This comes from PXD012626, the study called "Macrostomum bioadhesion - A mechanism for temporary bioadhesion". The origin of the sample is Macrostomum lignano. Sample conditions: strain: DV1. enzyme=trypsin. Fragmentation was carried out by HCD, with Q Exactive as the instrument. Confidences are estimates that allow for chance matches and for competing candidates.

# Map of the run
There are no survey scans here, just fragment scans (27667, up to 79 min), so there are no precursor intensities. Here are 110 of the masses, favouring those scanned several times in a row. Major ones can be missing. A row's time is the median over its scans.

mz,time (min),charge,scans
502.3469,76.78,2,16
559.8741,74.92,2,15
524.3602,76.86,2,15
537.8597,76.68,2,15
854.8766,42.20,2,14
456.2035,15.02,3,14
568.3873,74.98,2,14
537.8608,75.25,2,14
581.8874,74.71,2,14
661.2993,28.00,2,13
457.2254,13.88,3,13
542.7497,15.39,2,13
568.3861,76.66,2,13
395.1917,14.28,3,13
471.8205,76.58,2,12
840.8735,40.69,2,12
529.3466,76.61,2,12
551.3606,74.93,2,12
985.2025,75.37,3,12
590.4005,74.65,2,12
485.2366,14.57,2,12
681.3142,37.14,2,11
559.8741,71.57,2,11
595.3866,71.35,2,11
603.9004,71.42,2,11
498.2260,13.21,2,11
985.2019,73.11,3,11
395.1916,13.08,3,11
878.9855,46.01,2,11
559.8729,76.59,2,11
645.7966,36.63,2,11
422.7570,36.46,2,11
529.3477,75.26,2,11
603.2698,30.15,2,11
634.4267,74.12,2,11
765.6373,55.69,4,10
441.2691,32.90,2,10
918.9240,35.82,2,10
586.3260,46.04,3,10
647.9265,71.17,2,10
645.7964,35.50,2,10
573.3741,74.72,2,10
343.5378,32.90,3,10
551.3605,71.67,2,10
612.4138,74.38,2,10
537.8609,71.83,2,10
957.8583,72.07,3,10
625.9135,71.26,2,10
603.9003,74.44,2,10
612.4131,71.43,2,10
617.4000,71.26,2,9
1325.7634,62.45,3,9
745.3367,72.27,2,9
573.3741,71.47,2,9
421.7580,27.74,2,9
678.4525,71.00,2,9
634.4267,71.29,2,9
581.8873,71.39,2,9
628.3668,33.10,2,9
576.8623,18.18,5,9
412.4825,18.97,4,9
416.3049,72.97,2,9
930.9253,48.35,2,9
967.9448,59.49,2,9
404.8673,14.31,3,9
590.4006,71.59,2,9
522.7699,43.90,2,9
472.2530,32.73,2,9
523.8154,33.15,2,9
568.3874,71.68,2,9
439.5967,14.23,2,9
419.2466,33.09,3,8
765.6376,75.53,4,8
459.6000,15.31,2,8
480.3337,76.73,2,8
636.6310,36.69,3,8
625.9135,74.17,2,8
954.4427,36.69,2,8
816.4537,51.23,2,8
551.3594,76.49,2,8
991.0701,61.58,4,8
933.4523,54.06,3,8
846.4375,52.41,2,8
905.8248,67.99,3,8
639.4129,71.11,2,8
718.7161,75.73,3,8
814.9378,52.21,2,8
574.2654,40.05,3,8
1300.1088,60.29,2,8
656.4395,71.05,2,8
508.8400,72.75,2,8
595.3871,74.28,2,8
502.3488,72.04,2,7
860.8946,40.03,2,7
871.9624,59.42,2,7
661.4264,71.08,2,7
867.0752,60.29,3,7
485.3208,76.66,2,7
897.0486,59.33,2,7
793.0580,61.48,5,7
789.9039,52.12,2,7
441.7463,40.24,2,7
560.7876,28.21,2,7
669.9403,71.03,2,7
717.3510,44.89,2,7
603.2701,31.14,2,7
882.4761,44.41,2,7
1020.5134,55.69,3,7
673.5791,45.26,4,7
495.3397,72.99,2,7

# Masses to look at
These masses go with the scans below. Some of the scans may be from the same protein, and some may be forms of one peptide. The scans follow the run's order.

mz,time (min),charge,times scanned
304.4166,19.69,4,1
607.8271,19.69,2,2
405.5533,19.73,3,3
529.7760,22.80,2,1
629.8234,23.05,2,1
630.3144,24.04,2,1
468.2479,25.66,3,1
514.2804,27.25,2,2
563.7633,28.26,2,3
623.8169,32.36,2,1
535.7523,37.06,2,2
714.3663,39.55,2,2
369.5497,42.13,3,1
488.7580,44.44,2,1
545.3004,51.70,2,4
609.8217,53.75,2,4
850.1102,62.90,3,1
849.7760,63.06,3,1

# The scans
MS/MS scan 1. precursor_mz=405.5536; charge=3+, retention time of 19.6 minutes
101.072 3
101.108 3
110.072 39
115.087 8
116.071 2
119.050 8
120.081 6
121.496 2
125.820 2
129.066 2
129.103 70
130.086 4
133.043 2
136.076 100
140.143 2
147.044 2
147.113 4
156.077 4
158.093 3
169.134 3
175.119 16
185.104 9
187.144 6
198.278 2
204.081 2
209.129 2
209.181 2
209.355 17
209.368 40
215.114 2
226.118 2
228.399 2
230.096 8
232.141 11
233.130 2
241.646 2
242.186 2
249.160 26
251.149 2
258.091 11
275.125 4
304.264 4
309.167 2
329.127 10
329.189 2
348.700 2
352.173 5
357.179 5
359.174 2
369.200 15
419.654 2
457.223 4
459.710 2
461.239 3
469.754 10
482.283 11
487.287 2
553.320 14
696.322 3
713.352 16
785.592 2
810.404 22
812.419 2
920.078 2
Sequences that fit:
1. YIKPC[+57.0215]ALHGR (firm)
Fragment assignments:
101.072 3 unassigned
101.108 3 imm K
110.072 39 imm H
115.087 8 unassigned
116.071 2 unassigned
119.050 8 unassigned
120.081 6 unassigned
121.496 2 unassigned
125.820 2 unassigned
129.066 2 unassigned
129.103 70 unassigned
130.086 4 unassigned
133.043 2 imm C(cam)
136.076 100 imm Y
140.143 2 unassigned
147.044 2 unassigned
147.113 4 unassigned
156.077 4 unassigned
158.093 3 y1-NH3
169.134 3 unassigned
175.119 16 y1
185.104 9 y3(2+)
187.144 6 unassigned
198.278 2 unassigned
204.081 2 unassigned
209.129 2 unassigned
209.181 2 unassigned
209.355 17 unassigned
209.368 40 unassigned
215.114 2 y2-NH3
226.118 2 unassigned
228.399 2 unassigned
230.096 8 internal-PC[+57.0215]-CO
232.141 11 y2
233.130 2 y4-NH3(2+)
241.646 2 y4(2+)
242.186 2 internal-IK
249.160 26 a2
251.149 2 internal-LH
258.091 11 internal-PC[+57.0215]
275.125 4 unassigned
304.264 4 unassigned
309.167 2 unassigned
329.127 10 internal-PC[+57.0215]A
329.189 2 unassigned
348.700 2 unassigned
352.173 5 y3-NH3
357.179 5 y6(2+)
359.174 2 unassigned
369.200 15 y3
419.654 2 unassigned
457.223 4 internal-KPC[+57.0215]A
459.710 2 unassigned
461.239 3 y8-NH3(2+)
469.754 10 y8(2+)
482.283 11 y4
487.287 2 unassigned
553.320 14 y5
696.322 3 y6-NH3
713.352 16 y6
785.592 2 unassigned
810.404 22 y7
812.419 2 unassigned
920.078 2 unassigned

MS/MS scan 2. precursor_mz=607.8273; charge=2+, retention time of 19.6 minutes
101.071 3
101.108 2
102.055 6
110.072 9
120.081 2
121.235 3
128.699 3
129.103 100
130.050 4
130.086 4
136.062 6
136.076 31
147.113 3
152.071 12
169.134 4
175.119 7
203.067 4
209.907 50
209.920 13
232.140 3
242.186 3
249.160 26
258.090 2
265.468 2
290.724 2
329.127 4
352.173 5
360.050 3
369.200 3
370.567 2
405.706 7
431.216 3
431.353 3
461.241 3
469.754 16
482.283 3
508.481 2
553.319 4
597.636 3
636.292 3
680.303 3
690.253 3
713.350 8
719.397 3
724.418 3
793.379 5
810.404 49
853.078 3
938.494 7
The same neutral mass as scan 1, at another charge and at about the same time. The peaks in common include that scan's y1, y2, y3, y4, y5, y6, y7 and y8(2+).
Sequences that fit:
1. YIKPC[+57.0215]ALHGR (firm)
Fragment assignments:
101.071 3 unassigned
101.108 2 imm K
102.055 6 unassigned
110.072 9 imm H
120.081 2 unassigned
121.235 3 unassigned
128.699 3 unassigned
129.103 100 unassigned
130.050 4 unassigned
130.086 4 unassigned
136.062 6 unassigned
136.076 31 imm Y
147.113 3 unassigned
152.071 12 unassigned
169.134 4 unassigned
175.119 7 y1
203.067 4 unassigned
209.907 50 unassigned
209.920 13 unassigned
232.140 3 y2
242.186 3 internal-IK
249.160 26 a2
258.090 2 internal-PC[+57.0215]
265.468 2 unassigned
290.724 2 unassigned
329.127 4 internal-PC[+57.0215]A
352.173 5 y3-NH3
360.050 3 unassigned
369.200 3 y3
370.567 2 unassigned
405.706 7 y7(2+)
431.216 3 unassigned
431.353 3 unassigned
461.241 3 y8-NH3(2+)
469.754 16 y8(2+)
482.283 3 y4
508.481 2 unassigned
553.319 4 y5
597.636 3 unassigned
636.292 3 internal-PC[+57.0215]ALHG
680.303 3 unassigned
690.253 3 unassigned
713.350 8 y6
719.397 3 unassigned
724.418 3 unassigned
793.379 5 y7-NH3
810.404 49 y7
853.078 3 unassigned
938.494 7 y8

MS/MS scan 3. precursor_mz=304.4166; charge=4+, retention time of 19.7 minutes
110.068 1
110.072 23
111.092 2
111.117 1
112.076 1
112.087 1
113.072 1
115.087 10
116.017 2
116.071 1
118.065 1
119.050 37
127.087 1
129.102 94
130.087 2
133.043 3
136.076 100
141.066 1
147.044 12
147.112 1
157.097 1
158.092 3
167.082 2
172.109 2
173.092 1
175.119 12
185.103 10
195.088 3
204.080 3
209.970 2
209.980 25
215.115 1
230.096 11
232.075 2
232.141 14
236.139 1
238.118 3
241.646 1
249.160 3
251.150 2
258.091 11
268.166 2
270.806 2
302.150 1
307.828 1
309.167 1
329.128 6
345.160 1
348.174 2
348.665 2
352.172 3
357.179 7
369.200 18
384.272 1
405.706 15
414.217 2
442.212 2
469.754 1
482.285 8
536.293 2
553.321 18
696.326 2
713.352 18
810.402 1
Same neutral mass as scan 1, in a different charge state and at about the same time. Shared peaks include scan 1's y3(2+), y4, y4(2+), y5, y6, y6(2+), y7 and y8(2+).
Sequences that fit:
1. YIKPC[+57.0215]ALHGR (firm)
Fragment assignments:
110.068 1 unassigned
110.072 23 imm H
111.092 2 unassigned
111.117 1 unassigned
112.076 1 unassigned
112.087 1 imm R-NH3
113.072 1 unassigned
115.087 10 unassigned
116.017 2 unassigned
116.071 1 unassigned
118.065 1 unassigned
119.050 37 unassigned
127.087 1 unassigned
129.102 94 unassigned
130.087 2 unassigned
133.043 3 imm C(cam)
136.076 100 imm Y
141.066 1 unassigned
147.044 12 unassigned
147.112 1 unassigned
157.097 1 unassigned
158.092 3 y1-NH3
167.082 2 unassigned
172.109 2 unassigned
173.092 1 unassigned
175.119 12 y1
185.103 10 y3(2+)
195.088 3 internal-HG
204.080 3 internal-C[+57.0215]A-CO
209.970 2 unassigned
209.980 25 unassigned
215.115 1 y2-NH3
230.096 11 internal-PC[+57.0215]-CO
232.075 2 internal-C[+57.0215]A
232.141 14 y2
236.139 1 unassigned
238.118 3 unassigned
241.646 1 y4(2+)
249.160 3 a2
251.150 2 internal-LH
258.091 11 internal-PC[+57.0215]
268.166 2 unassigned
270.806 2 y7(3+)
302.150 1 unassigned
307.828 1 unassigned
309.167 1 unassigned
329.128 6 internal-PC[+57.0215]A
345.160 1 internal-C[+57.0215]AL
348.174 2 unassigned
348.665 2 y6-NH3(2+)
352.172 3 y3-NH3
357.179 7 y6(2+)
369.200 18 y3
384.272 1 unassigned
405.706 15 y7(2+)
414.217 2 unassigned
442.212 2 internal-PC[+57.0215]AL
469.754 1 y8(2+)
482.285 8 y4
536.293 2 y5-NH3
553.321 18 y5
696.326 2 y6-NH3
713.352 18 y6
810.402 1 y7

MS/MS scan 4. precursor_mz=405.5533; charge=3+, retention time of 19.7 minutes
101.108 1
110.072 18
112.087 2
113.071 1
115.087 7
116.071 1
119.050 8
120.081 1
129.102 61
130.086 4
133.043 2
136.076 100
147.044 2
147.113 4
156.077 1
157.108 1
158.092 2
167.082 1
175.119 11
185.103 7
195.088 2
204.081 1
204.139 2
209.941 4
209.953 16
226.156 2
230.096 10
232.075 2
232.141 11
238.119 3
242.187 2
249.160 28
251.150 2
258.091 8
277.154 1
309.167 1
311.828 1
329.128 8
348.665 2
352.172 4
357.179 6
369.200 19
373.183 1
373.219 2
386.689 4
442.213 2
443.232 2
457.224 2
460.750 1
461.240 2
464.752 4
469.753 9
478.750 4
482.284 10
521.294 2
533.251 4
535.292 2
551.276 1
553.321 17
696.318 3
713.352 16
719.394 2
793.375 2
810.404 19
The same neutral mass as scan 3, at another charge and at about the same time. Shared peaks include that scan's y3, y3(2+), y4, y5, y6, y6(2+), y7 and y8(2+).
Sequences that fit:
1. YIKPC[+57.0215]ALHGR (firm)
Fragment assignments:
101.108 1 imm K
110.072 18 imm H
112.087 2 imm R-NH3
113.071 1 unassigned
115.087 7 unassigned
116.071 1 unassigned
119.050 8 unassigned
120.081 1 unassigned
129.102 61 unassigned
130.086 4 unassigned
133.043 2 imm C(cam)
136.076 100 imm Y
147.044 2 unassigned
147.113 4 unassigned
156.077 1 unassigned
157.108 1 y1-H2O
158.092 2 y1-NH3
167.082 1 unassigned
175.119 11 y1
185.103 7 y3(2+)
195.088 2 internal-HG
204.081 1 internal-C[+57.0215]A-CO
204.139 2 unassigned
209.941 4 unassigned
209.953 16 unassigned
226.156 2 internal-KP
230.096 10 internal-PC[+57.0215]-CO
232.075 2 internal-C[+57.0215]A
232.141 11 y2
238.119 3 unassigned
242.187 2 internal-IK
249.160 28 a2
251.150 2 internal-LH
258.091 8 internal-PC[+57.0215]
277.154 1 b2
309.167 1 unassigned
311.828 1 unassigned
329.128 8 internal-PC[+57.0215]A
348.665 2 y6-NH3(2+)
352.172 4 y3-NH3
357.179 6 y6(2+)
369.200 19 y3
373.183 1 unassigned
373.219 2 unassigned
386.689 4 unassigned
442.213 2 internal-PC[+57.0215]AL
443.232 2 unassigned
457.224 2 internal-KPC[+57.0215]A
460.750 1 unassigned
461.240 2 y8-NH3(2+)
464.752 4 unassigned
469.753 9 y8(2+)
478.750 4 unassigned
482.284 10 y4
521.294 2 unassigned
533.251 4 unassigned
535.292 2 unassigned
551.276 1 unassigned
553.321 17 y5
696.318 3 y6-NH3
713.352 16 y6
719.394 2 unassigned
793.375 2 y7-NH3
810.404 19 y7

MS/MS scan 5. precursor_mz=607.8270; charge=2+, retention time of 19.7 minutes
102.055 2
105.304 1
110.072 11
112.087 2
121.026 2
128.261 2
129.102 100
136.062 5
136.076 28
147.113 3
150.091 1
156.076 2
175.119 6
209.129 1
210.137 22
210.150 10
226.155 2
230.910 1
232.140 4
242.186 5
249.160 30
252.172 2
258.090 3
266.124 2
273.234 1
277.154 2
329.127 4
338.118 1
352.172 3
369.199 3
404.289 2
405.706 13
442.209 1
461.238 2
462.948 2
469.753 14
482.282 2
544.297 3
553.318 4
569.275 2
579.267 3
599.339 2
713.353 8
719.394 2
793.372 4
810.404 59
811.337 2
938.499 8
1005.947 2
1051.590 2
The same neutral mass as scan 1, at another charge and at about the same time. Recurring here: that scan's y1, y2, y3, y4, y5, y6, y7 and y8(2+).
Sequences that fit:
1. YIKPC[+57.0215]ALHGR (firm)
Fragment assignments:
102.055 2 unassigned
105.304 1 unassigned
110.072 11 imm H
112.087 2 imm R-NH3
121.026 2 unassigned
128.261 2 unassigned
129.102 100 unassigned
136.062 5 unassigned
136.076 28 imm Y
147.113 3 unassigned
150.091 1 unassigned
156.076 2 unassigned
175.119 6 y1
209.129 1 unassigned
210.137 22 unassigned
210.150 10 unassigned
226.155 2 internal-KP
230.910 1 unassigned
232.140 4 y2
242.186 5 internal-IK
249.160 30 a2
252.172 2 unassigned
258.090 3 internal-PC[+57.0215]
266.124 2 unassigned
273.234 1 unassigned
277.154 2 b2
329.127 4 internal-PC[+57.0215]A
338.118 1 unassigned
352.172 3 y3-NH3
369.199 3 y3
404.289 2 unassigned
405.706 13 y7(2+)
442.209 1 internal-PC[+57.0215]AL
461.238 2 y8-NH3(2+)
462.948 2 unassigned
469.753 14 y8(2+)
482.282 2 y4
544.297 3 unassigned
553.318 4 y5
569.275 2 unassigned
579.267 3 internal-PC[+57.0215]ALH
599.339 2 unassigned
713.353 8 y6
719.394 2 unassigned
793.372 4 y7-NH3
810.404 59 y7
811.337 2 unassigned
938.499 8 y8
1005.947 2 unassigned
1051.590 2 y9

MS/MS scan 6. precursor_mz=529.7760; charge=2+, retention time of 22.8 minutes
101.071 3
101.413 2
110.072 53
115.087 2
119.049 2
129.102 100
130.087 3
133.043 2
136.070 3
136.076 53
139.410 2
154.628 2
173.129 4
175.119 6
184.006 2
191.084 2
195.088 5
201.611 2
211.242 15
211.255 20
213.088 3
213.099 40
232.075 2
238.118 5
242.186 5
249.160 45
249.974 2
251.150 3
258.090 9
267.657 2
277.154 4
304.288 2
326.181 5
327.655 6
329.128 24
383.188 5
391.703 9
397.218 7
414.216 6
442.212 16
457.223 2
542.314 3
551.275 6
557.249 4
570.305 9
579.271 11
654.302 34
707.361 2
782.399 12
Compared with scan 3, the neutral mass is about 156.10 Da lighter. Moved by the same mass: that scan's y3 to 213.10 (y2 here), y4 to 326.18 (y3 here), y5 to 397.22 (y4 here), y6 to 557.25 (y5 here), y7 to 654.30 (y6 here).
Sequences that fit:
1. YIKPC[+57.0215]ALHG (firm)
Fragment assignments:
101.071 3 unassigned
101.413 2 unassigned
110.072 53 imm H
115.087 2 unassigned
119.049 2 unassigned
129.102 100 unassigned
130.087 3 unassigned
133.043 2 imm C(cam)
136.070 3 unassigned
136.076 53 imm Y
139.410 2 unassigned
154.628 2 unassigned
173.129 4 unassigned
175.119 6 unassigned
184.006 2 unassigned
191.084 2 unassigned
195.088 5 y2-H2O
201.611 2 unassigned
211.242 15 unassigned
211.255 20 unassigned
213.088 3 unassigned
213.099 40 y2
232.075 2 internal-C[+57.0215]A
238.118 5 unassigned
242.186 5 internal-IK
249.160 45 a2
249.974 2 unassigned
251.150 3 internal-LH
258.090 9 internal-PC[+57.0215]
267.657 2 unassigned
277.154 4 b2
304.288 2 unassigned
326.181 5 y3
327.655 6 y6(2+)
329.128 24 internal-PC[+57.0215]A
383.188 5 y7-NH3(2+)
391.703 9 y7(2+)
397.218 7 y4
414.216 6 unassigned
442.212 16 internal-PC[+57.0215]AL
457.223 2 internal-KPC[+57.0215]A
542.314 3 unassigned
551.275 6 unassigned
557.249 4 y5
570.305 9 unassigned
579.271 11 internal-PC[+57.0215]ALH
654.302 34 y6
707.361 2 unassigned
782.399 12 y7

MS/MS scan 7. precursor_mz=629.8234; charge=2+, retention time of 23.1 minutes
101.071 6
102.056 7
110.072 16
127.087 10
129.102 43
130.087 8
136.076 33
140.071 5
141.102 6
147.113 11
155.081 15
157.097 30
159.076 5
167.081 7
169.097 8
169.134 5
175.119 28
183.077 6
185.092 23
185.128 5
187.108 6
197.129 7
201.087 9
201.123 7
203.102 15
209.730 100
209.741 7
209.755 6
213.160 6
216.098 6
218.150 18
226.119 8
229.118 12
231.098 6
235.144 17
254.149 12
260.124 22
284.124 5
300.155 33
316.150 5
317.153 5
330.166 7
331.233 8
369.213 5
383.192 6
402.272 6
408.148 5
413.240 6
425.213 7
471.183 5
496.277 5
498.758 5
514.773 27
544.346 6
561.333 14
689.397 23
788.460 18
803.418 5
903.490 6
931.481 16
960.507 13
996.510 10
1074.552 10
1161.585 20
Sequences that fit:
1. PSNGDVQSSVIR (firm)
Fragment assignments:
101.071 6 imm Q
102.056 7 unassigned
110.072 16 unassigned
127.087 10 unassigned
129.102 43 unassigned
130.087 8 unassigned
136.076 33 unassigned
140.071 5 unassigned
141.102 6 unassigned
147.113 11 unassigned
155.081 15 unassigned
157.097 30 a2
159.076 5 unassigned
167.081 7 b2-H2O
169.097 8 unassigned
169.134 5 unassigned
175.119 28 y1
183.077 6 unassigned
185.092 23 b2
185.128 5 unassigned
187.108 6 unassigned
197.129 7 unassigned
201.087 9 unassigned
201.123 7 unassigned
203.102 15 unassigned
209.730 100 unassigned
209.741 7 unassigned
209.755 6 unassigned
213.160 6 unassigned
216.098 6 unassigned
218.150 18 unassigned
226.119 8 unassigned
229.118 12 unassigned
231.098 6 unassigned
235.144 17 unassigned
254.149 12 unassigned
260.124 22 unassigned
284.124 5 unassigned
300.155 33 unassigned
316.150 5 unassigned
317.153 5 unassigned
330.166 7 unassigned
331.233 8 unassigned
369.213 5 unassigned
383.192 6 unassigned
402.272 6 unassigned
408.148 5 unassigned
413.240 6 unassigned
425.213 7 unassigned
471.183 5 b5
496.277 5 unassigned
498.758 5 unassigned
514.773 27 unassigned
544.346 6 unassigned
561.333 14 y5
689.397 23 y6
788.460 18 y7
803.418 5 unassigned
903.490 6 y8
931.481 16 unassigned
960.507 13 y9
996.510 10 unassigned
1074.552 10 y10
1161.585 20 y11

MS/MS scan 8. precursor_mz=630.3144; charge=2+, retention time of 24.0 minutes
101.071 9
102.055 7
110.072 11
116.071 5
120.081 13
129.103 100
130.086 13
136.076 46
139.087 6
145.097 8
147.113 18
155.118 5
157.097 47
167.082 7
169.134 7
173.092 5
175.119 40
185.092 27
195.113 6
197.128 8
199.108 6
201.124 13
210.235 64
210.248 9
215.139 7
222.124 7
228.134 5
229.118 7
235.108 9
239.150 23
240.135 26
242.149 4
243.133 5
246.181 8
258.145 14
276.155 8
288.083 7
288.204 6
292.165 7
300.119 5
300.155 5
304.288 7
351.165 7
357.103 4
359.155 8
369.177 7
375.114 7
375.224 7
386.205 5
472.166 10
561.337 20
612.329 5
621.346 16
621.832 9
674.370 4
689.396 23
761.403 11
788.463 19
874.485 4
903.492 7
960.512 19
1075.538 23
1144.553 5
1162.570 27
Against scan 7, the neutral mass is about 0.98 Da heavier. Shared peaks include scan 7's b2, y1, y5, y6, y7, y8 and y9. Moved by the same mass: that scan's b5 to 472.17, y10 to 1075.54, y11 to 1162.57.
Sequences that fit:
1. PSN[+0.9840]GDVQSSVIR (firm)
Fragment assignments:
101.071 9 imm Q
102.055 7 unassigned
110.072 11 unassigned
116.071 5 unassigned
120.081 13 unassigned
129.103 100 unassigned
130.086 13 unassigned
136.076 46 unassigned
139.087 6 unassigned
145.097 8 unassigned
147.113 18 unassigned
155.118 5 unassigned
157.097 47 a2
167.082 7 b2-H2O
169.134 7 unassigned
173.092 5 unassigned
175.119 40 y1
185.092 27 b2
195.113 6 unassigned
197.128 8 unassigned
199.108 6 unassigned
201.124 13 unassigned
210.235 64 unassigned
210.248 9 unassigned
215.139 7 unassigned
222.124 7 unassigned
228.134 5 unassigned
229.118 7 unassigned
235.108 9 unassigned
239.150 23 unassigned
240.135 26 unassigned
242.149 4 unassigned
243.133 5 unassigned
246.181 8 unassigned
258.145 14 unassigned
276.155 8 unassigned
288.083 7 internal-N[+0.9840]GD
288.204 6 y2
292.165 7 unassigned
300.119 5 b3
300.155 5 unassigned
304.288 7 unassigned
351.165 7 unassigned
357.103 4 unassigned
359.155 8 unassigned
369.177 7 unassigned
375.114 7 internal-SN[+0.9840]GD
375.224 7 unassigned
386.205 5 unassigned
472.166 10 b5
561.337 20 y5
612.329 5 unassigned
621.346 16 unassigned
621.832 9 unassigned
674.370 4 unassigned
689.396 23 y6
761.403 11 unassigned
788.463 19 y7
874.485 4 unassigned
903.492 7 y8
960.512 19 y9
1075.538 23 y10
1144.553 5 y11-H2O
1162.570 27 y11

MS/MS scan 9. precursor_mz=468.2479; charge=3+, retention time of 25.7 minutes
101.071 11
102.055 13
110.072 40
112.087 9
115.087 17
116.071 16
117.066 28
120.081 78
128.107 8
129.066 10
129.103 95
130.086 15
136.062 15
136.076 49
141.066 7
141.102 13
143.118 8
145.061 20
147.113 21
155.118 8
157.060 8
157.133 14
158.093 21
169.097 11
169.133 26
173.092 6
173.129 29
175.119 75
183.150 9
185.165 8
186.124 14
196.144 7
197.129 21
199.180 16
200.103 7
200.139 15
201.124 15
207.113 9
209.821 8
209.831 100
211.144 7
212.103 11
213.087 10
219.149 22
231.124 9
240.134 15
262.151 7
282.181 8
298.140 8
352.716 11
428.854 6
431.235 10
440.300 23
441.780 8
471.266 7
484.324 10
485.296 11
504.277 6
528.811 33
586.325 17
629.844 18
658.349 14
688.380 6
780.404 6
Sequences that fit:
1. SGSDSSLREPVLR (firm)
Fragment assignments:
101.071 11 unassigned
102.055 13 imm E
110.072 40 unassigned
112.087 9 imm R-NH3
115.087 17 unassigned
116.071 16 unassigned
117.066 28 a2
120.081 78 unassigned
128.107 8 unassigned
129.066 10 unassigned
129.103 95 unassigned
130.086 15 unassigned
136.062 15 unassigned
136.076 49 unassigned
141.066 7 unassigned
141.102 13 unassigned
143.118 8 unassigned
145.061 20 b2
147.113 21 unassigned
155.118 8 unassigned
157.060 8 unassigned
157.133 14 unassigned
158.093 21 y1-NH3
169.097 11 unassigned
169.133 26 unassigned
173.092 6 unassigned
173.129 29 unassigned
175.119 75 y1
183.150 9 unassigned
185.165 8 unassigned
186.124 14 unassigned
196.144 7 unassigned
197.129 21 unassigned
199.180 16 unassigned
200.103 7 unassigned
200.139 15 unassigned
201.124 15 unassigned
207.113 9 unassigned
209.821 8 unassigned
209.831 100 unassigned
211.144 7 unassigned
212.103 11 unassigned
213.087 10 unassigned
219.149 22 unassigned
231.124 9 unassigned
240.134 15 unassigned
262.151 7 unassigned
282.181 8 unassigned
298.140 8 unassigned
352.716 11 unassigned
428.854 6 unassigned
431.235 10 unassigned
440.300 23 unassigned
441.780 8 y7(2+)
471.266 7 unassigned
484.324 10 y4
485.296 11 y8(2+)
504.277 6 unassigned
528.811 33 y9(2+)
586.325 17 y10(2+)
629.844 18 y11(2+)
658.349 14 y12(2+)
688.380 6 unassigned
780.404 6 unassigned

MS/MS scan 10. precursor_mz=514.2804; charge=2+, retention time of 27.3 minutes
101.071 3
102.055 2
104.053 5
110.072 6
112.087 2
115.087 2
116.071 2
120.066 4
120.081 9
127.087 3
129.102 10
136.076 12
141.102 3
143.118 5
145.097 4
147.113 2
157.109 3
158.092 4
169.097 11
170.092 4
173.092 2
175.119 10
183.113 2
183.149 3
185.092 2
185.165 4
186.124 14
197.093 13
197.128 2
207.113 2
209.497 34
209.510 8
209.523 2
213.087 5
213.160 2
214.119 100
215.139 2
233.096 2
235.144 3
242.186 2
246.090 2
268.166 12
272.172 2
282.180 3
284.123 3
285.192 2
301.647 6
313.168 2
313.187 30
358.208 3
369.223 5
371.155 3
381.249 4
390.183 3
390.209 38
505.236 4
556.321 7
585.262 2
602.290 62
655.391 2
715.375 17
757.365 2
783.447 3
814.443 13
Sequences that fit:
1. VNVLPDASGR (firm)
Fragment assignments:
101.071 3 unassigned
102.055 2 unassigned
104.053 5 unassigned
110.072 6 unassigned
112.087 2 imm R-NH3
115.087 2 unassigned
116.071 2 unassigned
120.066 4 unassigned
120.081 9 unassigned
127.087 3 unassigned
129.102 10 unassigned
136.076 12 unassigned
141.102 3 unassigned
143.118 5 unassigned
145.097 4 unassigned
147.113 2 unassigned
157.109 3 y1-H2O
158.092 4 y1-NH3
169.097 11 unassigned
170.092 4 unassigned
173.092 2 unassigned
175.119 10 y1
183.113 2 unassigned
183.149 3 unassigned
185.092 2 internal-PD-CO
185.165 4 internal-VL-CO
186.124 14 a2
197.093 13 b2-NH3
197.128 2 unassigned
207.113 2 unassigned
209.497 34 unassigned
209.510 8 unassigned
209.523 2 unassigned
213.087 5 internal-PD
213.160 2 internal-VL
214.119 100 b2
215.139 2 unassigned
233.096 2 unassigned
235.144 3 unassigned
242.186 2 unassigned
246.090 2 unassigned
268.166 12 unassigned
272.172 2 unassigned
282.180 3 unassigned
284.123 3 internal-PDA
285.192 2 a3
301.647 6 y6(2+)
313.168 2 unassigned
313.187 30 b3
358.208 3 unassigned
369.223 5 unassigned
371.155 3 internal-PDAS
381.249 4 unassigned
390.183 3 unassigned
390.209 38 y4
505.236 4 y5
556.321 7 unassigned
585.262 2 y6-NH3
602.290 62 y6
655.391 2 unassigned
715.375 17 y7
757.365 2 unassigned
783.447 3 unassigned
814.443 13 y8

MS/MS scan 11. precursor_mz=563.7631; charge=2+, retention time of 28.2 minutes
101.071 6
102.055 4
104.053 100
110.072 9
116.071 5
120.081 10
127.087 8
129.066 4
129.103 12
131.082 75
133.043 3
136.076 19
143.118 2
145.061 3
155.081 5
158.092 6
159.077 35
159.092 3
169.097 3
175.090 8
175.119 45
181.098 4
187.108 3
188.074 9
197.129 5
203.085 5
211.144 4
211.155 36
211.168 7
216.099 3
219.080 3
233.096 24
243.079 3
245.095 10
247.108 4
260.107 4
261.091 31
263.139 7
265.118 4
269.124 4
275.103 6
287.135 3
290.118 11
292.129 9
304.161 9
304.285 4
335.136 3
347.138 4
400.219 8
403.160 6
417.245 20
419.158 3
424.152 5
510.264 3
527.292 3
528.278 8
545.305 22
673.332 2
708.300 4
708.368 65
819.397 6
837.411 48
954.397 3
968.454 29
Sequences that fit:
1. SAMEYQLER (firm)
Fragment assignments:
101.071 6 imm Q
102.055 4 imm E
104.053 100 imm M
110.072 9 unassigned
116.071 5 unassigned
120.081 10 unassigned
127.087 8 unassigned
129.066 4 unassigned
129.103 12 unassigned
131.082 75 a2
133.043 3 unassigned
136.076 19 imm Y
143.118 2 unassigned
145.061 3 unassigned
155.081 5 unassigned
158.092 6 y1-NH3
159.077 35 b2
159.092 3 unassigned
169.097 3 unassigned
175.090 8 internal-AM-CO
175.119 45 y1
181.098 4 unassigned
187.108 3 unassigned
188.074 9 unassigned
197.129 5 unassigned
203.085 5 internal-AM
211.144 4 unassigned
211.155 36 unassigned
211.168 7 unassigned
216.099 3 unassigned
219.080 3 unassigned
233.096 24 internal-ME-CO
243.079 3 internal-ME-H2O
245.095 10 unassigned
247.108 4 unassigned
260.107 4 unassigned
261.091 31 internal-ME
263.139 7 unassigned
265.118 4 unassigned
269.124 4 unassigned
275.103 6 unassigned
287.135 3 y2-NH3
290.118 11 b3
292.129 9 internal-YQ
304.161 9 y2
304.285 4 unassigned
335.136 3 unassigned
347.138 4 unassigned
400.219 8 y3-NH3
403.160 6 unassigned
417.245 20 y3
419.158 3 b4
424.152 5 internal-MEY
510.264 3 unassigned
527.292 3 y4-H2O
528.278 8 y4-NH3
545.305 22 y4
673.332 2 unassigned
708.300 4 unassigned
708.368 65 y5
819.397 6 y6-H2O
837.411 48 y6
954.397 3 unassigned
968.454 29 y7

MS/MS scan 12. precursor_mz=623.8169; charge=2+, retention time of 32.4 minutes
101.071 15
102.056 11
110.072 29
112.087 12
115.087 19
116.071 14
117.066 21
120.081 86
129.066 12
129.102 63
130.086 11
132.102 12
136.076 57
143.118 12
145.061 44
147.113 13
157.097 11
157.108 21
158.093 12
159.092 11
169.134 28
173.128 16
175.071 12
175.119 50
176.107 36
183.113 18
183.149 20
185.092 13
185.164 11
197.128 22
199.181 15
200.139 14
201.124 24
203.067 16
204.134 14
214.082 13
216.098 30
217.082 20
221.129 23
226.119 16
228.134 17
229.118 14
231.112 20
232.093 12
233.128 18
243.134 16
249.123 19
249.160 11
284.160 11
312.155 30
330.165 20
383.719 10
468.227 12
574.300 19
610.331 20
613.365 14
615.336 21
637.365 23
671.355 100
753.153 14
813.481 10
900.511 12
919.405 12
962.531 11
Sequences that fit:
1. SGSDSSLREPVL (good)
Fragment assignments:
101.071 15 unassigned
102.056 11 imm E
110.072 29 unassigned
112.087 12 imm R-NH3
115.087 19 unassigned
116.071 14 unassigned
117.066 21 a2
120.081 86 unassigned
129.066 12 unassigned
129.102 63 unassigned
130.086 11 unassigned
132.102 12 y1
136.076 57 unassigned
143.118 12 unassigned
145.061 44 b2
147.113 13 unassigned
157.097 11 unassigned
157.108 21 unassigned
158.093 12 unassigned
159.092 11 unassigned
169.134 28 unassigned
173.128 16 unassigned
175.071 12 unassigned
175.119 50 unassigned
176.107 36 unassigned
183.113 18 unassigned
183.149 20 unassigned
185.092 13 unassigned
185.164 11 unassigned
197.128 22 unassigned
199.181 15 unassigned
200.139 14 unassigned
201.124 24 unassigned
203.067 16 unassigned
204.134 14 unassigned
214.082 13 b3-H2O
216.098 30 unassigned
217.082 20 unassigned
221.129 23 unassigned
226.119 16 unassigned
228.134 17 unassigned
229.118 14 unassigned
231.112 20 unassigned
232.093 12 b3
233.128 18 unassigned
243.134 16 unassigned
249.123 19 unassigned
249.160 11 unassigned
284.160 11 unassigned
312.155 30 unassigned
330.165 20 unassigned
383.719 10 unassigned
468.227 12 unassigned
574.300 19 unassigned
610.331 20 unassigned
613.365 14 y5
615.336 21 unassigned
637.365 23 unassigned
671.355 100 unassigned
753.153 14 unassigned
813.481 10 y7
900.511 12 y8
919.405 12 b9
962.531 11 unassigned

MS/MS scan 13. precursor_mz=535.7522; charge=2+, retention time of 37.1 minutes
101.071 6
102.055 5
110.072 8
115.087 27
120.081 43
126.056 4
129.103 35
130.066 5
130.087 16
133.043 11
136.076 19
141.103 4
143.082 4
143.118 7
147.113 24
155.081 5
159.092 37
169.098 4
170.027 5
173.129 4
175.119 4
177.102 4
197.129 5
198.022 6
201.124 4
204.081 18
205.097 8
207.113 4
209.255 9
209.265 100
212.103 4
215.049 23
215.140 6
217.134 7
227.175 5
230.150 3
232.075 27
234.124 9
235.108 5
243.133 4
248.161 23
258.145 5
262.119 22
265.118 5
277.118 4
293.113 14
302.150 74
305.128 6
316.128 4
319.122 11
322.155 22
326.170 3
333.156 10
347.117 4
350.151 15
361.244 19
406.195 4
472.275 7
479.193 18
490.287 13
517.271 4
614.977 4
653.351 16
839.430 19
Sequences that fit:
1. AC[+57.0215]WYELTK (firm)
Fragment assignments:
101.071 6 unassigned
102.055 5 imm E
110.072 8 unassigned
115.087 27 unassigned
120.081 43 unassigned
126.056 4 unassigned
129.103 35 y1-H2O
130.066 5 unassigned
130.087 16 y1-NH3
133.043 11 imm C(cam)
136.076 19 imm Y
141.103 4 unassigned
143.082 4 unassigned
143.118 7 unassigned
147.113 24 y1
155.081 5 unassigned
159.092 37 imm W
169.098 4 unassigned
170.027 5 unassigned
173.129 4 unassigned
175.119 4 unassigned
177.102 4 unassigned
197.129 5 unassigned
198.022 6 unassigned
201.124 4 unassigned
204.081 18 a2
205.097 8 unassigned
207.113 4 unassigned
209.255 9 unassigned
209.265 100 unassigned
212.103 4 unassigned
215.049 23 unassigned
215.140 6 unassigned
217.134 7 unassigned
227.175 5 unassigned
230.150 3 y2-H2O
232.075 27 b2
234.124 9 unassigned
235.108 5 unassigned
243.133 4 unassigned
248.161 23 y2
258.145 5 unassigned
262.119 22 unassigned
265.118 5 unassigned
277.118 4 unassigned
293.113 14 unassigned
302.150 74 unassigned
305.128 6 unassigned
316.128 4 unassigned
319.122 11 unassigned
322.155 22 unassigned
326.170 3 unassigned
333.156 10 unassigned
347.117 4 unassigned
350.151 15 unassigned
361.244 19 y3
406.195 4 internal-YEL
472.275 7 y4-H2O
479.193 18 internal-WYE
490.287 13 y4
517.271 4 unassigned
614.977 4 unassigned
653.351 16 y5
839.430 19 y6

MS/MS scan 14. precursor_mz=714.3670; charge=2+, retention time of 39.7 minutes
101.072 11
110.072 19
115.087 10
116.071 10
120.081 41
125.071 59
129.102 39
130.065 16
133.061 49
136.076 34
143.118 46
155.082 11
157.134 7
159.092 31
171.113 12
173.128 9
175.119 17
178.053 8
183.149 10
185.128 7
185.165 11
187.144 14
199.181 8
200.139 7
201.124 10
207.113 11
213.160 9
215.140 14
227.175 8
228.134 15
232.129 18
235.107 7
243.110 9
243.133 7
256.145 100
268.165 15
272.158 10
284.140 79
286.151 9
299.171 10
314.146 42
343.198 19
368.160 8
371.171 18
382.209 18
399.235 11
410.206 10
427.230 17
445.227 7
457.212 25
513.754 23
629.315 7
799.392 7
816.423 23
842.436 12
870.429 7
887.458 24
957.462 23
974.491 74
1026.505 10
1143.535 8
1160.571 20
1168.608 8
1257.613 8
Sequences that fit:
1. GLPWSAGEREIVN (firm)
Fragment assignments:
101.072 11 unassigned
110.072 19 unassigned
115.087 10 unassigned
116.071 10 unassigned
120.081 41 unassigned
125.071 59 unassigned
129.102 39 unassigned
130.065 16 unassigned
133.061 49 y1
136.076 34 unassigned
143.118 46 a2
155.082 11 unassigned
157.134 7 unassigned
159.092 31 imm W
171.113 12 b2
173.128 9 unassigned
175.119 17 unassigned
178.053 8 unassigned
183.149 10 unassigned
185.128 7 unassigned
185.165 11 unassigned
187.144 14 unassigned
199.181 8 unassigned
200.139 7 unassigned
201.124 10 unassigned
207.113 11 unassigned
213.160 9 unassigned
215.140 14 unassigned
227.175 8 unassigned
228.134 15 unassigned
232.129 18 y2
235.107 7 unassigned
243.110 9 unassigned
243.133 7 unassigned
256.145 100 unassigned
268.165 15 b3
272.158 10 unassigned
284.140 79 unassigned
286.151 9 unassigned
299.171 10 unassigned
314.146 42 unassigned
343.198 19 unassigned
368.160 8 unassigned
371.171 18 internal-PWS
382.209 18 unassigned
399.235 11 internal-REI
410.206 10 unassigned
427.230 17 unassigned
445.227 7 unassigned
457.212 25 unassigned
513.754 23 unassigned
629.315 7 y11(2+)
799.392 7 y7-NH3
816.423 23 y7
842.436 12 unassigned
870.429 7 y8-NH3
887.458 24 y8
957.462 23 y9-NH3
974.491 74 y9
1026.505 10 unassigned
1143.535 8 y10-NH3
1160.571 20 y10
1168.608 8 unassigned
1257.613 8 y11

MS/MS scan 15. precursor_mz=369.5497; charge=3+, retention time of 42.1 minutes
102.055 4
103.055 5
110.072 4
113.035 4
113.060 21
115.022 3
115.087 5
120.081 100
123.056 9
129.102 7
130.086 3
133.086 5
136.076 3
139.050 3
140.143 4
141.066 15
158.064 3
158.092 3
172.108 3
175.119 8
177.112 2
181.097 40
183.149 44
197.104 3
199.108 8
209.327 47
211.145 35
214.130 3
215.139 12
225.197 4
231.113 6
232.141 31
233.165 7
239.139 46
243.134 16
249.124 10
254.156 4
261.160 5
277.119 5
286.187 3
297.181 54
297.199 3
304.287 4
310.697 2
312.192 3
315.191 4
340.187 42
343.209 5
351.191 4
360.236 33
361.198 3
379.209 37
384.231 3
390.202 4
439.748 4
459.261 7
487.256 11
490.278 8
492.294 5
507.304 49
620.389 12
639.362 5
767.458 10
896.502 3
Sequences that fit:
1. PLEFLFGRK (firm)
Fragment assignments:
102.055 4 imm E
103.055 5 unassigned
110.072 4 unassigned
113.035 4 unassigned
113.060 21 unassigned
115.022 3 unassigned
115.087 5 unassigned
120.081 100 imm F
123.056 9 unassigned
129.102 7 y1-H2O
130.086 3 y1-NH3
133.086 5 unassigned
136.076 3 unassigned
139.050 3 unassigned
140.143 4 unassigned
141.066 15 unassigned
158.064 3 unassigned
158.092 3 unassigned
172.108 3 y3-NH3(2+)
175.119 8 unassigned
177.112 2 unassigned
181.097 40 unassigned
183.149 44 a2
197.104 3 unassigned
199.108 8 unassigned
209.327 47 unassigned
211.145 35 b2
214.130 3 internal-GR
215.139 12 internal-LE-CO
225.197 4 unassigned
231.113 6 unassigned
232.141 31 unassigned
233.165 7 internal-FL-CO
239.139 46 unassigned
243.134 16 internal-LE
249.124 10 internal-EF-CO
254.156 4 y4(2+)
261.160 5 internal-FL
277.119 5 internal-EF
286.187 3 y2-NH3
297.181 54 unassigned
297.199 3 unassigned
304.287 4 unassigned
310.697 2 y5(2+)
312.192 3 a3
315.191 4 unassigned
340.187 42 b3
343.209 5 y3-NH3
351.191 4 unassigned
360.236 33 y3
361.198 3 internal-FGR
379.209 37 unassigned
384.231 3 y6(2+)
390.202 4 internal-LEF
439.748 4 y7-H2O(2+)
459.261 7 a4
487.256 11 b4
490.278 8 y4-NH3
492.294 5 unassigned
507.304 49 y4
620.389 12 y5
639.362 5 unassigned
767.458 10 y6
896.502 3 y7

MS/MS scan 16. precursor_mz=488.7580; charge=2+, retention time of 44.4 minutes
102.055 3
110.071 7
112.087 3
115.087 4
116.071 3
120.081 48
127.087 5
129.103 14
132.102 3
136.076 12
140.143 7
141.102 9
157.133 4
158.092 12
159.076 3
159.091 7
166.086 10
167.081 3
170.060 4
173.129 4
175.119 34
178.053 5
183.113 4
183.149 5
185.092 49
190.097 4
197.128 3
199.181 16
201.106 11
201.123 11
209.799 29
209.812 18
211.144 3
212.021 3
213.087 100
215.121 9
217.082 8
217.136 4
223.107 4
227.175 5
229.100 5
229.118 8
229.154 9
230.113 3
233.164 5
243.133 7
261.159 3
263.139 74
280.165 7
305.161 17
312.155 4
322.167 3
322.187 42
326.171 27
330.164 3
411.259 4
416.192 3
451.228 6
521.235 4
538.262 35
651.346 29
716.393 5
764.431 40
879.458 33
Sequences that fit:
1. PDLLSEFR (firm)
Fragment assignments:
102.055 3 imm E
110.071 7 unassigned
112.087 3 imm R-NH3
115.087 4 unassigned
116.071 3 unassigned
120.081 48 imm F
127.087 5 unassigned
129.103 14 unassigned
132.102 3 unassigned
136.076 12 unassigned
140.143 7 unassigned
141.102 9 unassigned
157.133 4 unassigned
158.092 12 y1-NH3
159.076 3 unassigned
159.091 7 unassigned
166.086 10 unassigned
167.081 3 unassigned
170.060 4 unassigned
173.129 4 internal-LS-CO
175.119 34 y1
178.053 5 unassigned
183.113 4 internal-LS-H2O
183.149 5 unassigned
185.092 49 a2
190.097 4 unassigned
197.128 3 unassigned
199.181 16 internal-LL-CO
201.106 11 unassigned
201.123 11 internal-LS
209.799 29 unassigned
209.812 18 unassigned
211.144 3 unassigned
212.021 3 unassigned
213.087 100 b2
215.121 9 unassigned
217.082 8 internal-SE
217.136 4 unassigned
223.107 4 unassigned
227.175 5 internal-LL
229.100 5 unassigned
229.118 8 internal-DL
229.154 9 unassigned
230.113 3 unassigned
233.164 5 unassigned
243.133 7 unassigned
261.159 3 unassigned
263.139 74 unassigned
280.165 7 unassigned
305.161 17 y2-NH3
312.155 4 internal-LSE-H2O
322.167 3 unassigned
322.187 42 y2
326.171 27 b3
330.164 3 internal-LSE
411.259 4 unassigned
416.192 3 unassigned
451.228 6 y3
521.235 4 y4-NH3
538.262 35 y4
651.346 29 y5
716.393 5 unassigned
764.431 40 y6
879.458 33 y7

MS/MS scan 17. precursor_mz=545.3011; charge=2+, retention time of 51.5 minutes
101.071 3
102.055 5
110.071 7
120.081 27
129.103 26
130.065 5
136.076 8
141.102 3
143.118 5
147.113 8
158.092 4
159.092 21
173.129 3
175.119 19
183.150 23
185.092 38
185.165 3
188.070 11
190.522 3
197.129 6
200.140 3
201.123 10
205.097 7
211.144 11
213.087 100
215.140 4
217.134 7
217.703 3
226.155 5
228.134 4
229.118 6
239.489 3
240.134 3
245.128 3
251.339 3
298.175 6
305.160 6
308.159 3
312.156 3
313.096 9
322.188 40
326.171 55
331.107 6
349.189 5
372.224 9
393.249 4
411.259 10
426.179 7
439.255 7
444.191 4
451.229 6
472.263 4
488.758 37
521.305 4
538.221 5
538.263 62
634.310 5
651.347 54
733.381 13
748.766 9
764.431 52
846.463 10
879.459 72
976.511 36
Relative to scan 16, the neutral mass is about 113.09 Da heavier. Recurring here: scan 16's y1, y2, y3, y4, y5, y6 and y7. Shifted by that mass: scan 16's b2 to 326.17 (b3 here), b3 to 439.26 (b4 here).
Sequences that fit:
1. IPDLLSEFR (firm)
Fragment assignments:
101.071 3 unassigned
102.055 5 imm E
110.071 7 unassigned
120.081 27 imm F
129.103 26 unassigned
130.065 5 unassigned
136.076 8 unassigned
141.102 3 unassigned
143.118 5 unassigned
147.113 8 unassigned
158.092 4 y1-NH3
159.092 21 unassigned
173.129 3 internal-LS-CO
175.119 19 y1
183.150 23 a2
185.092 38 internal-PD-CO
185.165 3 unassigned
188.070 11 unassigned
190.522 3 unassigned
197.129 6 unassigned
200.140 3 unassigned
201.123 10 internal-LS
205.097 7 unassigned
211.144 11 b2
213.087 100 internal-PD
215.140 4 unassigned
217.134 7 unassigned
217.703 3 unassigned
226.155 5 unassigned
228.134 4 unassigned
229.118 6 internal-DL
239.489 3 unassigned
240.134 3 unassigned
245.128 3 unassigned
251.339 3 unassigned
298.175 6 a3
305.160 6 y2-NH3
308.159 3 b3-H2O
312.156 3 unassigned
313.096 9 unassigned
322.188 40 y2
326.171 55 b3
331.107 6 unassigned
349.189 5 unassigned
372.224 9 unassigned
393.249 4 unassigned
411.259 10 a4
426.179 7 unassigned
439.255 7 b4
444.191 4 unassigned
451.229 6 y3
472.263 4 unassigned
488.758 37 y8(2+)
521.305 4 unassigned
538.221 5 unassigned
538.263 62 y4
634.310 5 unassigned
651.347 54 y5
733.381 13 unassigned
748.766 9 unassigned
764.431 52 y6
846.463 10 unassigned
879.459 72 y7
976.511 36 y8

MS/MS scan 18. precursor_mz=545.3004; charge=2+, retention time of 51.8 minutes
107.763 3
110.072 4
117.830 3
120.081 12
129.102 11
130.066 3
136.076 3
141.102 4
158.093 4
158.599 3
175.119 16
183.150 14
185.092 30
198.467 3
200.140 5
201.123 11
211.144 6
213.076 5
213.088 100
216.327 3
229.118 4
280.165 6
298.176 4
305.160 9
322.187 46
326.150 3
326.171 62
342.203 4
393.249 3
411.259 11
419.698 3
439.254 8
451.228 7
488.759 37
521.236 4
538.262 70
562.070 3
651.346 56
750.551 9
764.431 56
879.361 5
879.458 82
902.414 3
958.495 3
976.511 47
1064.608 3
Same precursor as scan 17 and at about the same time. The peaks in common include scan 17's y2, y3, y4, y5, y6, y7, y8 and y8(2+).
Sequences that fit:
1. IPDLLSEFR (firm)
Fragment assignments:
107.763 3 unassigned
110.072 4 unassigned
117.830 3 unassigned
120.081 12 imm F
129.102 11 unassigned
130.066 3 unassigned
136.076 3 unassigned
141.102 4 unassigned
158.093 4 y1-NH3
158.599 3 unassigned
175.119 16 y1
183.150 14 a2
185.092 30 internal-PD-CO
198.467 3 unassigned
200.140 5 unassigned
201.123 11 internal-LS
211.144 6 b2
213.076 5 unassigned
213.088 100 internal-PD
216.327 3 unassigned
229.118 4 internal-DL
280.165 6 unassigned
298.176 4 a3
305.160 9 y2-NH3
322.187 46 y2
326.150 3 unassigned
326.171 62 b3
342.203 4 internal-DLL
393.249 3 unassigned
411.259 11 a4
419.698 3 unassigned
439.254 8 b4
451.228 7 y3
488.759 37 y8(2+)
521.236 4 y4-NH3
538.262 70 y4
562.070 3 unassigned
651.346 56 y5
750.551 9 unassigned
764.431 56 y6
879.361 5 unassigned
879.458 82 y7
902.414 3 unassigned
958.495 3 y8-H2O
976.511 47 y8
1064.608 3 unassigned

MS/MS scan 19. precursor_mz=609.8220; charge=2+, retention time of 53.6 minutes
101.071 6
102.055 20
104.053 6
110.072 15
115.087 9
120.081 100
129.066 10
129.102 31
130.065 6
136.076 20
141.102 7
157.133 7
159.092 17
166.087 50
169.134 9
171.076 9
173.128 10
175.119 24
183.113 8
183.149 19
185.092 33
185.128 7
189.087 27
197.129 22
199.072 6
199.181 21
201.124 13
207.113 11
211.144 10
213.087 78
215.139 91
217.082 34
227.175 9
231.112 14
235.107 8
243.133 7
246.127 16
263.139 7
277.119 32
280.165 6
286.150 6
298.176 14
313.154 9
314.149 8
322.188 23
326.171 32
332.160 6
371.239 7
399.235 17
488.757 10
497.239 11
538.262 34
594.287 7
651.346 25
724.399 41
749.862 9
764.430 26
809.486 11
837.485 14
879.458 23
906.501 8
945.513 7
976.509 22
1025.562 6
Against scan 17, the neutral mass is about 129.04 Da heavier. The peaks in common include scan 17's y1, y2, y4, y5, y6, y7, y8 and y8(2+).
Sequences that fit:
1. EIPDLLSEFR (firm)
Fragment assignments:
101.071 6 unassigned
102.055 20 a1
104.053 6 unassigned
110.072 15 unassigned
115.087 9 unassigned
120.081 100 imm F
129.066 10 unassigned
129.102 31 unassigned
130.065 6 unassigned
136.076 20 unassigned
141.102 7 unassigned
157.133 7 unassigned
159.092 17 unassigned
166.087 50 unassigned
169.134 9 unassigned
171.076 9 unassigned
173.128 10 unassigned
175.119 24 y1
183.113 8 unassigned
183.149 19 unassigned
185.092 33 unassigned
185.128 7 unassigned
189.087 27 unassigned
197.129 22 unassigned
199.072 6 unassigned
199.181 21 unassigned
201.124 13 unassigned
207.113 11 unassigned
211.144 10 unassigned
213.087 78 unassigned
215.139 91 a2
217.082 34 unassigned
227.175 9 unassigned
231.112 14 unassigned
235.107 8 unassigned
243.133 7 b2
246.127 16 unassigned
263.139 7 unassigned
277.119 32 unassigned
280.165 6 unassigned
286.150 6 unassigned
298.176 14 unassigned
313.154 9 unassigned
314.149 8 unassigned
322.188 23 y2
326.171 32 internal-IPD
332.160 6 unassigned
371.239 7 unassigned
399.235 17 unassigned
488.757 10 y8(2+)
497.239 11 unassigned
538.262 34 y4
594.287 7 unassigned
651.346 25 y5
724.399 41 unassigned
749.862 9 unassigned
764.430 26 y6
809.486 11 unassigned
837.485 14 unassigned
879.458 23 y7
906.501 8 unassigned
945.513 7 unassigned
976.509 22 y8
1025.562 6 unassigned

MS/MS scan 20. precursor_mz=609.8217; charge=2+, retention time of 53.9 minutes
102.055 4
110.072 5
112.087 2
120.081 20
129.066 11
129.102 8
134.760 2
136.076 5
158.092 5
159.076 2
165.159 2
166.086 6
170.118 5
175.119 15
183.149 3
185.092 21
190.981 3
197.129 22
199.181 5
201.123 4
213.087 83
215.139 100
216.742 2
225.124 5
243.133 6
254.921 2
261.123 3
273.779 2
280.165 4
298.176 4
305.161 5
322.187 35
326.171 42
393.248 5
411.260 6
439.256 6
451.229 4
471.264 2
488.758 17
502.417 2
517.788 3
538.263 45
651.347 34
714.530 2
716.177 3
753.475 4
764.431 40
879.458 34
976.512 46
Same precursor as scan 19 and at about the same time. Recurring here: scan 19's y1, y2, y4, y5, y6, y7, y8 and y8(2+).
Sequences that fit:
1. EIPDLLSEFR (firm)
Fragment assignments:
102.055 4 a1
110.072 5 unassigned
112.087 2 imm R-NH3
120.081 20 imm F
129.066 11 unassigned
129.102 8 unassigned
134.760 2 unassigned
136.076 5 unassigned
158.092 5 y1-NH3
159.076 2 unassigned
165.159 2 unassigned
166.086 6 unassigned
170.118 5 unassigned
175.119 15 y1
183.149 3 unassigned
185.092 21 internal-PD-CO
190.981 3 unassigned
197.129 22 unassigned
199.181 5 unassigned
201.123 4 internal-LS
213.087 83 internal-PD
215.139 100 a2
216.742 2 unassigned
225.124 5 b2-H2O
243.133 6 b2
254.921 2 unassigned
261.123 3 unassigned
273.779 2 unassigned
280.165 4 unassigned
298.176 4 unassigned
305.161 5 y2-NH3
322.187 35 y2
326.171 42 internal-IPD
393.248 5 unassigned
411.260 6 unassigned
439.256 6 internal-IPDL
451.229 4 y3
471.264 2 unassigned
488.758 17 y8(2+)
502.417 2 unassigned
517.788 3 unassigned
538.263 45 y4
651.347 34 y5
714.530 2 unassigned
716.177 3 unassigned
753.475 4 unassigned
764.431 40 y6
879.458 34 y7
976.512 46 y8

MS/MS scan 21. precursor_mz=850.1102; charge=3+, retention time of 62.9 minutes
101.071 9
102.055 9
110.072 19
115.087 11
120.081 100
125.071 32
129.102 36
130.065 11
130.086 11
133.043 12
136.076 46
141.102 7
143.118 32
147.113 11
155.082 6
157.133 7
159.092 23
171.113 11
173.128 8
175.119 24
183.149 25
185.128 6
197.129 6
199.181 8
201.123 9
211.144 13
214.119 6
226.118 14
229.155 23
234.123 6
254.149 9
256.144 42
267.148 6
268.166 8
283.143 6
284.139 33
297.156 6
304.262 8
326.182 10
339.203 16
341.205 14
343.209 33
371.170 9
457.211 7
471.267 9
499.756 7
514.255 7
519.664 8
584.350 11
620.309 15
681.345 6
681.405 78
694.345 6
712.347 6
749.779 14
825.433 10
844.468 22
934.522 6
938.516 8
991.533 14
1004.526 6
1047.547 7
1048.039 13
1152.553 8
Sequences that fit:
1. GLPWSAGEREIVNFFYPLQPAR as its M+1 isotope (fair)
2. GLPWSAGEREIVN[+0.9840]FFYPLQPAR (speculative)
Fragment assignments (first sequence):
101.071 9 imm Q
102.055 9 imm E
110.072 19 unassigned
115.087 11 unassigned
120.081 100 imm F
125.071 32 unassigned
129.102 36 unassigned
130.065 11 unassigned
130.086 11 unassigned
133.043 12 unassigned
136.076 46 imm Y
141.102 7 unassigned
143.118 32 a2
147.113 11 unassigned
155.082 6 unassigned
157.133 7 unassigned
159.092 23 imm W
171.113 11 b2
173.128 8 unassigned
175.119 24 y1
183.149 25 internal-LP-CO
185.128 6 unassigned
197.129 6 unassigned
199.181 8 unassigned
201.123 9 unassigned
211.144 13 internal-LP
214.119 6 internal-VN
226.118 14 internal-QP
229.155 23 unassigned
234.123 6 unassigned
254.149 9 unassigned
256.144 42 internal-PW-CO
267.148 6 unassigned
268.166 8 b3
283.143 6 unassigned
284.139 33 internal-PW
297.156 6 internal-QPA
304.262 8 unassigned
326.182 10 y3-NH3
339.203 16 internal-PLQ
341.205 14 y6(2+)
343.209 33 y3
371.170 9 internal-PWS
457.211 7 unassigned
471.267 9 y4
499.756 7 unassigned
514.255 7 unassigned
519.664 8 unassigned
584.350 11 y5
620.309 15 unassigned
681.345 6 unassigned
681.405 78 y6
694.345 6 unassigned
712.347 6 unassigned
749.779 14 unassigned
825.433 10 unassigned
844.468 22 y7
934.522 6 unassigned
938.516 8 unassigned
991.533 14 y8
1004.526 6 unassigned
1047.547 7 y18(2+)
1048.039 13 unassigned
1152.553 8 unassigned

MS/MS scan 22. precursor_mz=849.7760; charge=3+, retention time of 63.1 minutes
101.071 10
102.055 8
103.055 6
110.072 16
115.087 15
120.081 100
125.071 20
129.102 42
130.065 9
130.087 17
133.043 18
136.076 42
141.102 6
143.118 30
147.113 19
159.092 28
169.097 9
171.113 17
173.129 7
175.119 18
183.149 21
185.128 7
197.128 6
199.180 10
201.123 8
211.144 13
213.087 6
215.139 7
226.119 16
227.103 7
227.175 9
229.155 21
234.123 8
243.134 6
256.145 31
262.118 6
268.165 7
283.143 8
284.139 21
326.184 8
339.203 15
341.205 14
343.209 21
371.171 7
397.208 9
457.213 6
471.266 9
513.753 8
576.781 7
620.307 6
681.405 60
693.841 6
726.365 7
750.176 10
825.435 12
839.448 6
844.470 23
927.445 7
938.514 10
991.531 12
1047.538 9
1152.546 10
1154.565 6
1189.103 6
Against scan 14, the neutral mass is about 1119.59 Da heavier. Shared peaks include scan 14's b2 and b3. Moved by the same mass, divided by the ion's charge: that scan's y11(2+) to 1189.10 (y20(2+) here).
Sequences that fit:
1. GLPWSAGEREIVNFFYPLQPAR (good)
Fragment assignments:
101.071 10 imm Q
102.055 8 imm E
103.055 6 unassigned
110.072 16 unassigned
115.087 15 unassigned
120.081 100 imm F
125.071 20 unassigned
129.102 42 unassigned
130.065 9 unassigned
130.087 17 unassigned
133.043 18 unassigned
136.076 42 imm Y
141.102 6 internal-PA-CO
143.118 30 a2
147.113 19 unassigned
159.092 28 imm W
169.097 9 internal-PA
171.113 17 b2
173.129 7 unassigned
175.119 18 y1
183.149 21 internal-LP-CO
185.128 7 unassigned
197.128 6 unassigned
199.180 10 unassigned
201.123 8 unassigned
211.144 13 internal-LP
213.087 6 unassigned
215.139 7 internal-EI-CO
226.119 16 internal-QP
227.103 7 unassigned
227.175 9 unassigned
229.155 21 unassigned
234.123 8 internal-NF-CO
243.134 6 internal-EI
256.145 31 internal-PW-CO
262.118 6 internal-NF
268.165 7 b3
283.143 8 unassigned
284.139 21 internal-PW
326.184 8 y3-NH3
339.203 15 internal-PLQ
341.205 14 y6(2+)
343.209 21 y3
371.171 7 internal-PWS
397.208 9 unassigned
457.213 6 unassigned
471.266 9 y4
513.753 8 unassigned
576.781 7 unassigned
620.307 6 unassigned
681.405 60 y6
693.841 6 unassigned
726.365 7 unassigned
750.176 10 unassigned
825.435 12 unassigned
839.448 6 unassigned
844.470 23 y7
927.445 7 unassigned
938.514 10 unassigned
991.531 12 y8
1047.538 9 y18(2+)
1152.546 10 unassigned
1154.565 6 unassigned
1189.103 6 y20(2+)

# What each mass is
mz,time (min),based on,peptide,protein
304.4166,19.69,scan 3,YIKPC[+57.0215]ALHGR,Uncharacterized protein (A0A267GZH4)
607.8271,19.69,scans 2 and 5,YIKPC[+57.0215]ALHGR,Uncharacterized protein (A0A267GZH4)
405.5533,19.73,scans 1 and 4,YIKPC[+57.0215]ALHGR,Uncharacterized protein (A0A267GZH4)
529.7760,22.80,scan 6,YIKPC[+57.0215]ALHG,Uncharacterized protein (A0A267GZH4)
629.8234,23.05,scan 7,PSNGDVQSSVIR,RRM domain-containing protein (A0A1I8HIH0)
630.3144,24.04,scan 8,PSN[+0.9840]GDVQSSVIR,RRM domain-containing protein (A0A1I8HIH0)
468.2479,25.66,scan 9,SGSDSSLREPVLR,RRM domain-containing protein (A0A1I8HIH0)
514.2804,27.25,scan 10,VNVLPDASGR,RRM domain-containing protein (A0A1I8HIH0)
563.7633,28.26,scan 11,SAMEYQLER,Uncharacterized protein (A0A267GZH4)
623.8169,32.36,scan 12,SGSDSSLREPVL,RRM domain-containing protein (A0A1I8HIH0)
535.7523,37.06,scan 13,AC[+57.0215]WYELTK,Uncharacterized protein (A0A267GZH4)
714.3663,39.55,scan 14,GLPWSAGEREIVN,RRM domain-containing protein (A0A1I8HIH0)
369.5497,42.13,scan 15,PLEFLFGRK,Charged multivesicular body protein 2a (A0A1I8I3Q9)
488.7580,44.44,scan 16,PDLLSEFR,Uncharacterized protein (A0A267GZH4)
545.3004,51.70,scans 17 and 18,IPDLLSEFR,Uncharacterized protein (A0A267GZH4)
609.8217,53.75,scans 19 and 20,EIPDLLSEFR,Uncharacterized protein (A0A267GZH4)
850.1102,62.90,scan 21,GLPWSAGEREIVNFFYPLQPAR as its M+1 isotope (uncertain),RRM domain-containing protein (A0A1I8HIH0)
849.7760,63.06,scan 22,GLPWSAGEREIVNFFYPLQPAR,RRM domain-containing protein (A0A1I8HIH0)

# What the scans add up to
- Scans 1, 2, 3, 4, 5, 6, 11, 13, 16, 17, 18, 19 and 20: 7 peptides of Uncharacterized protein (BOX15_Mlig028719g1, A0A267GZH4). These scans cover residues 30-48, 65-74 and 96-103 of its 124 residues.
- Scans 7, 8, 9, 10, 12, 14, 21 and 22: 6 peptides of RRM domain-containing protein (A0A1I8HIH0). These scans cover residues 2-13, 99-111 and 442-473 of its 510 residues.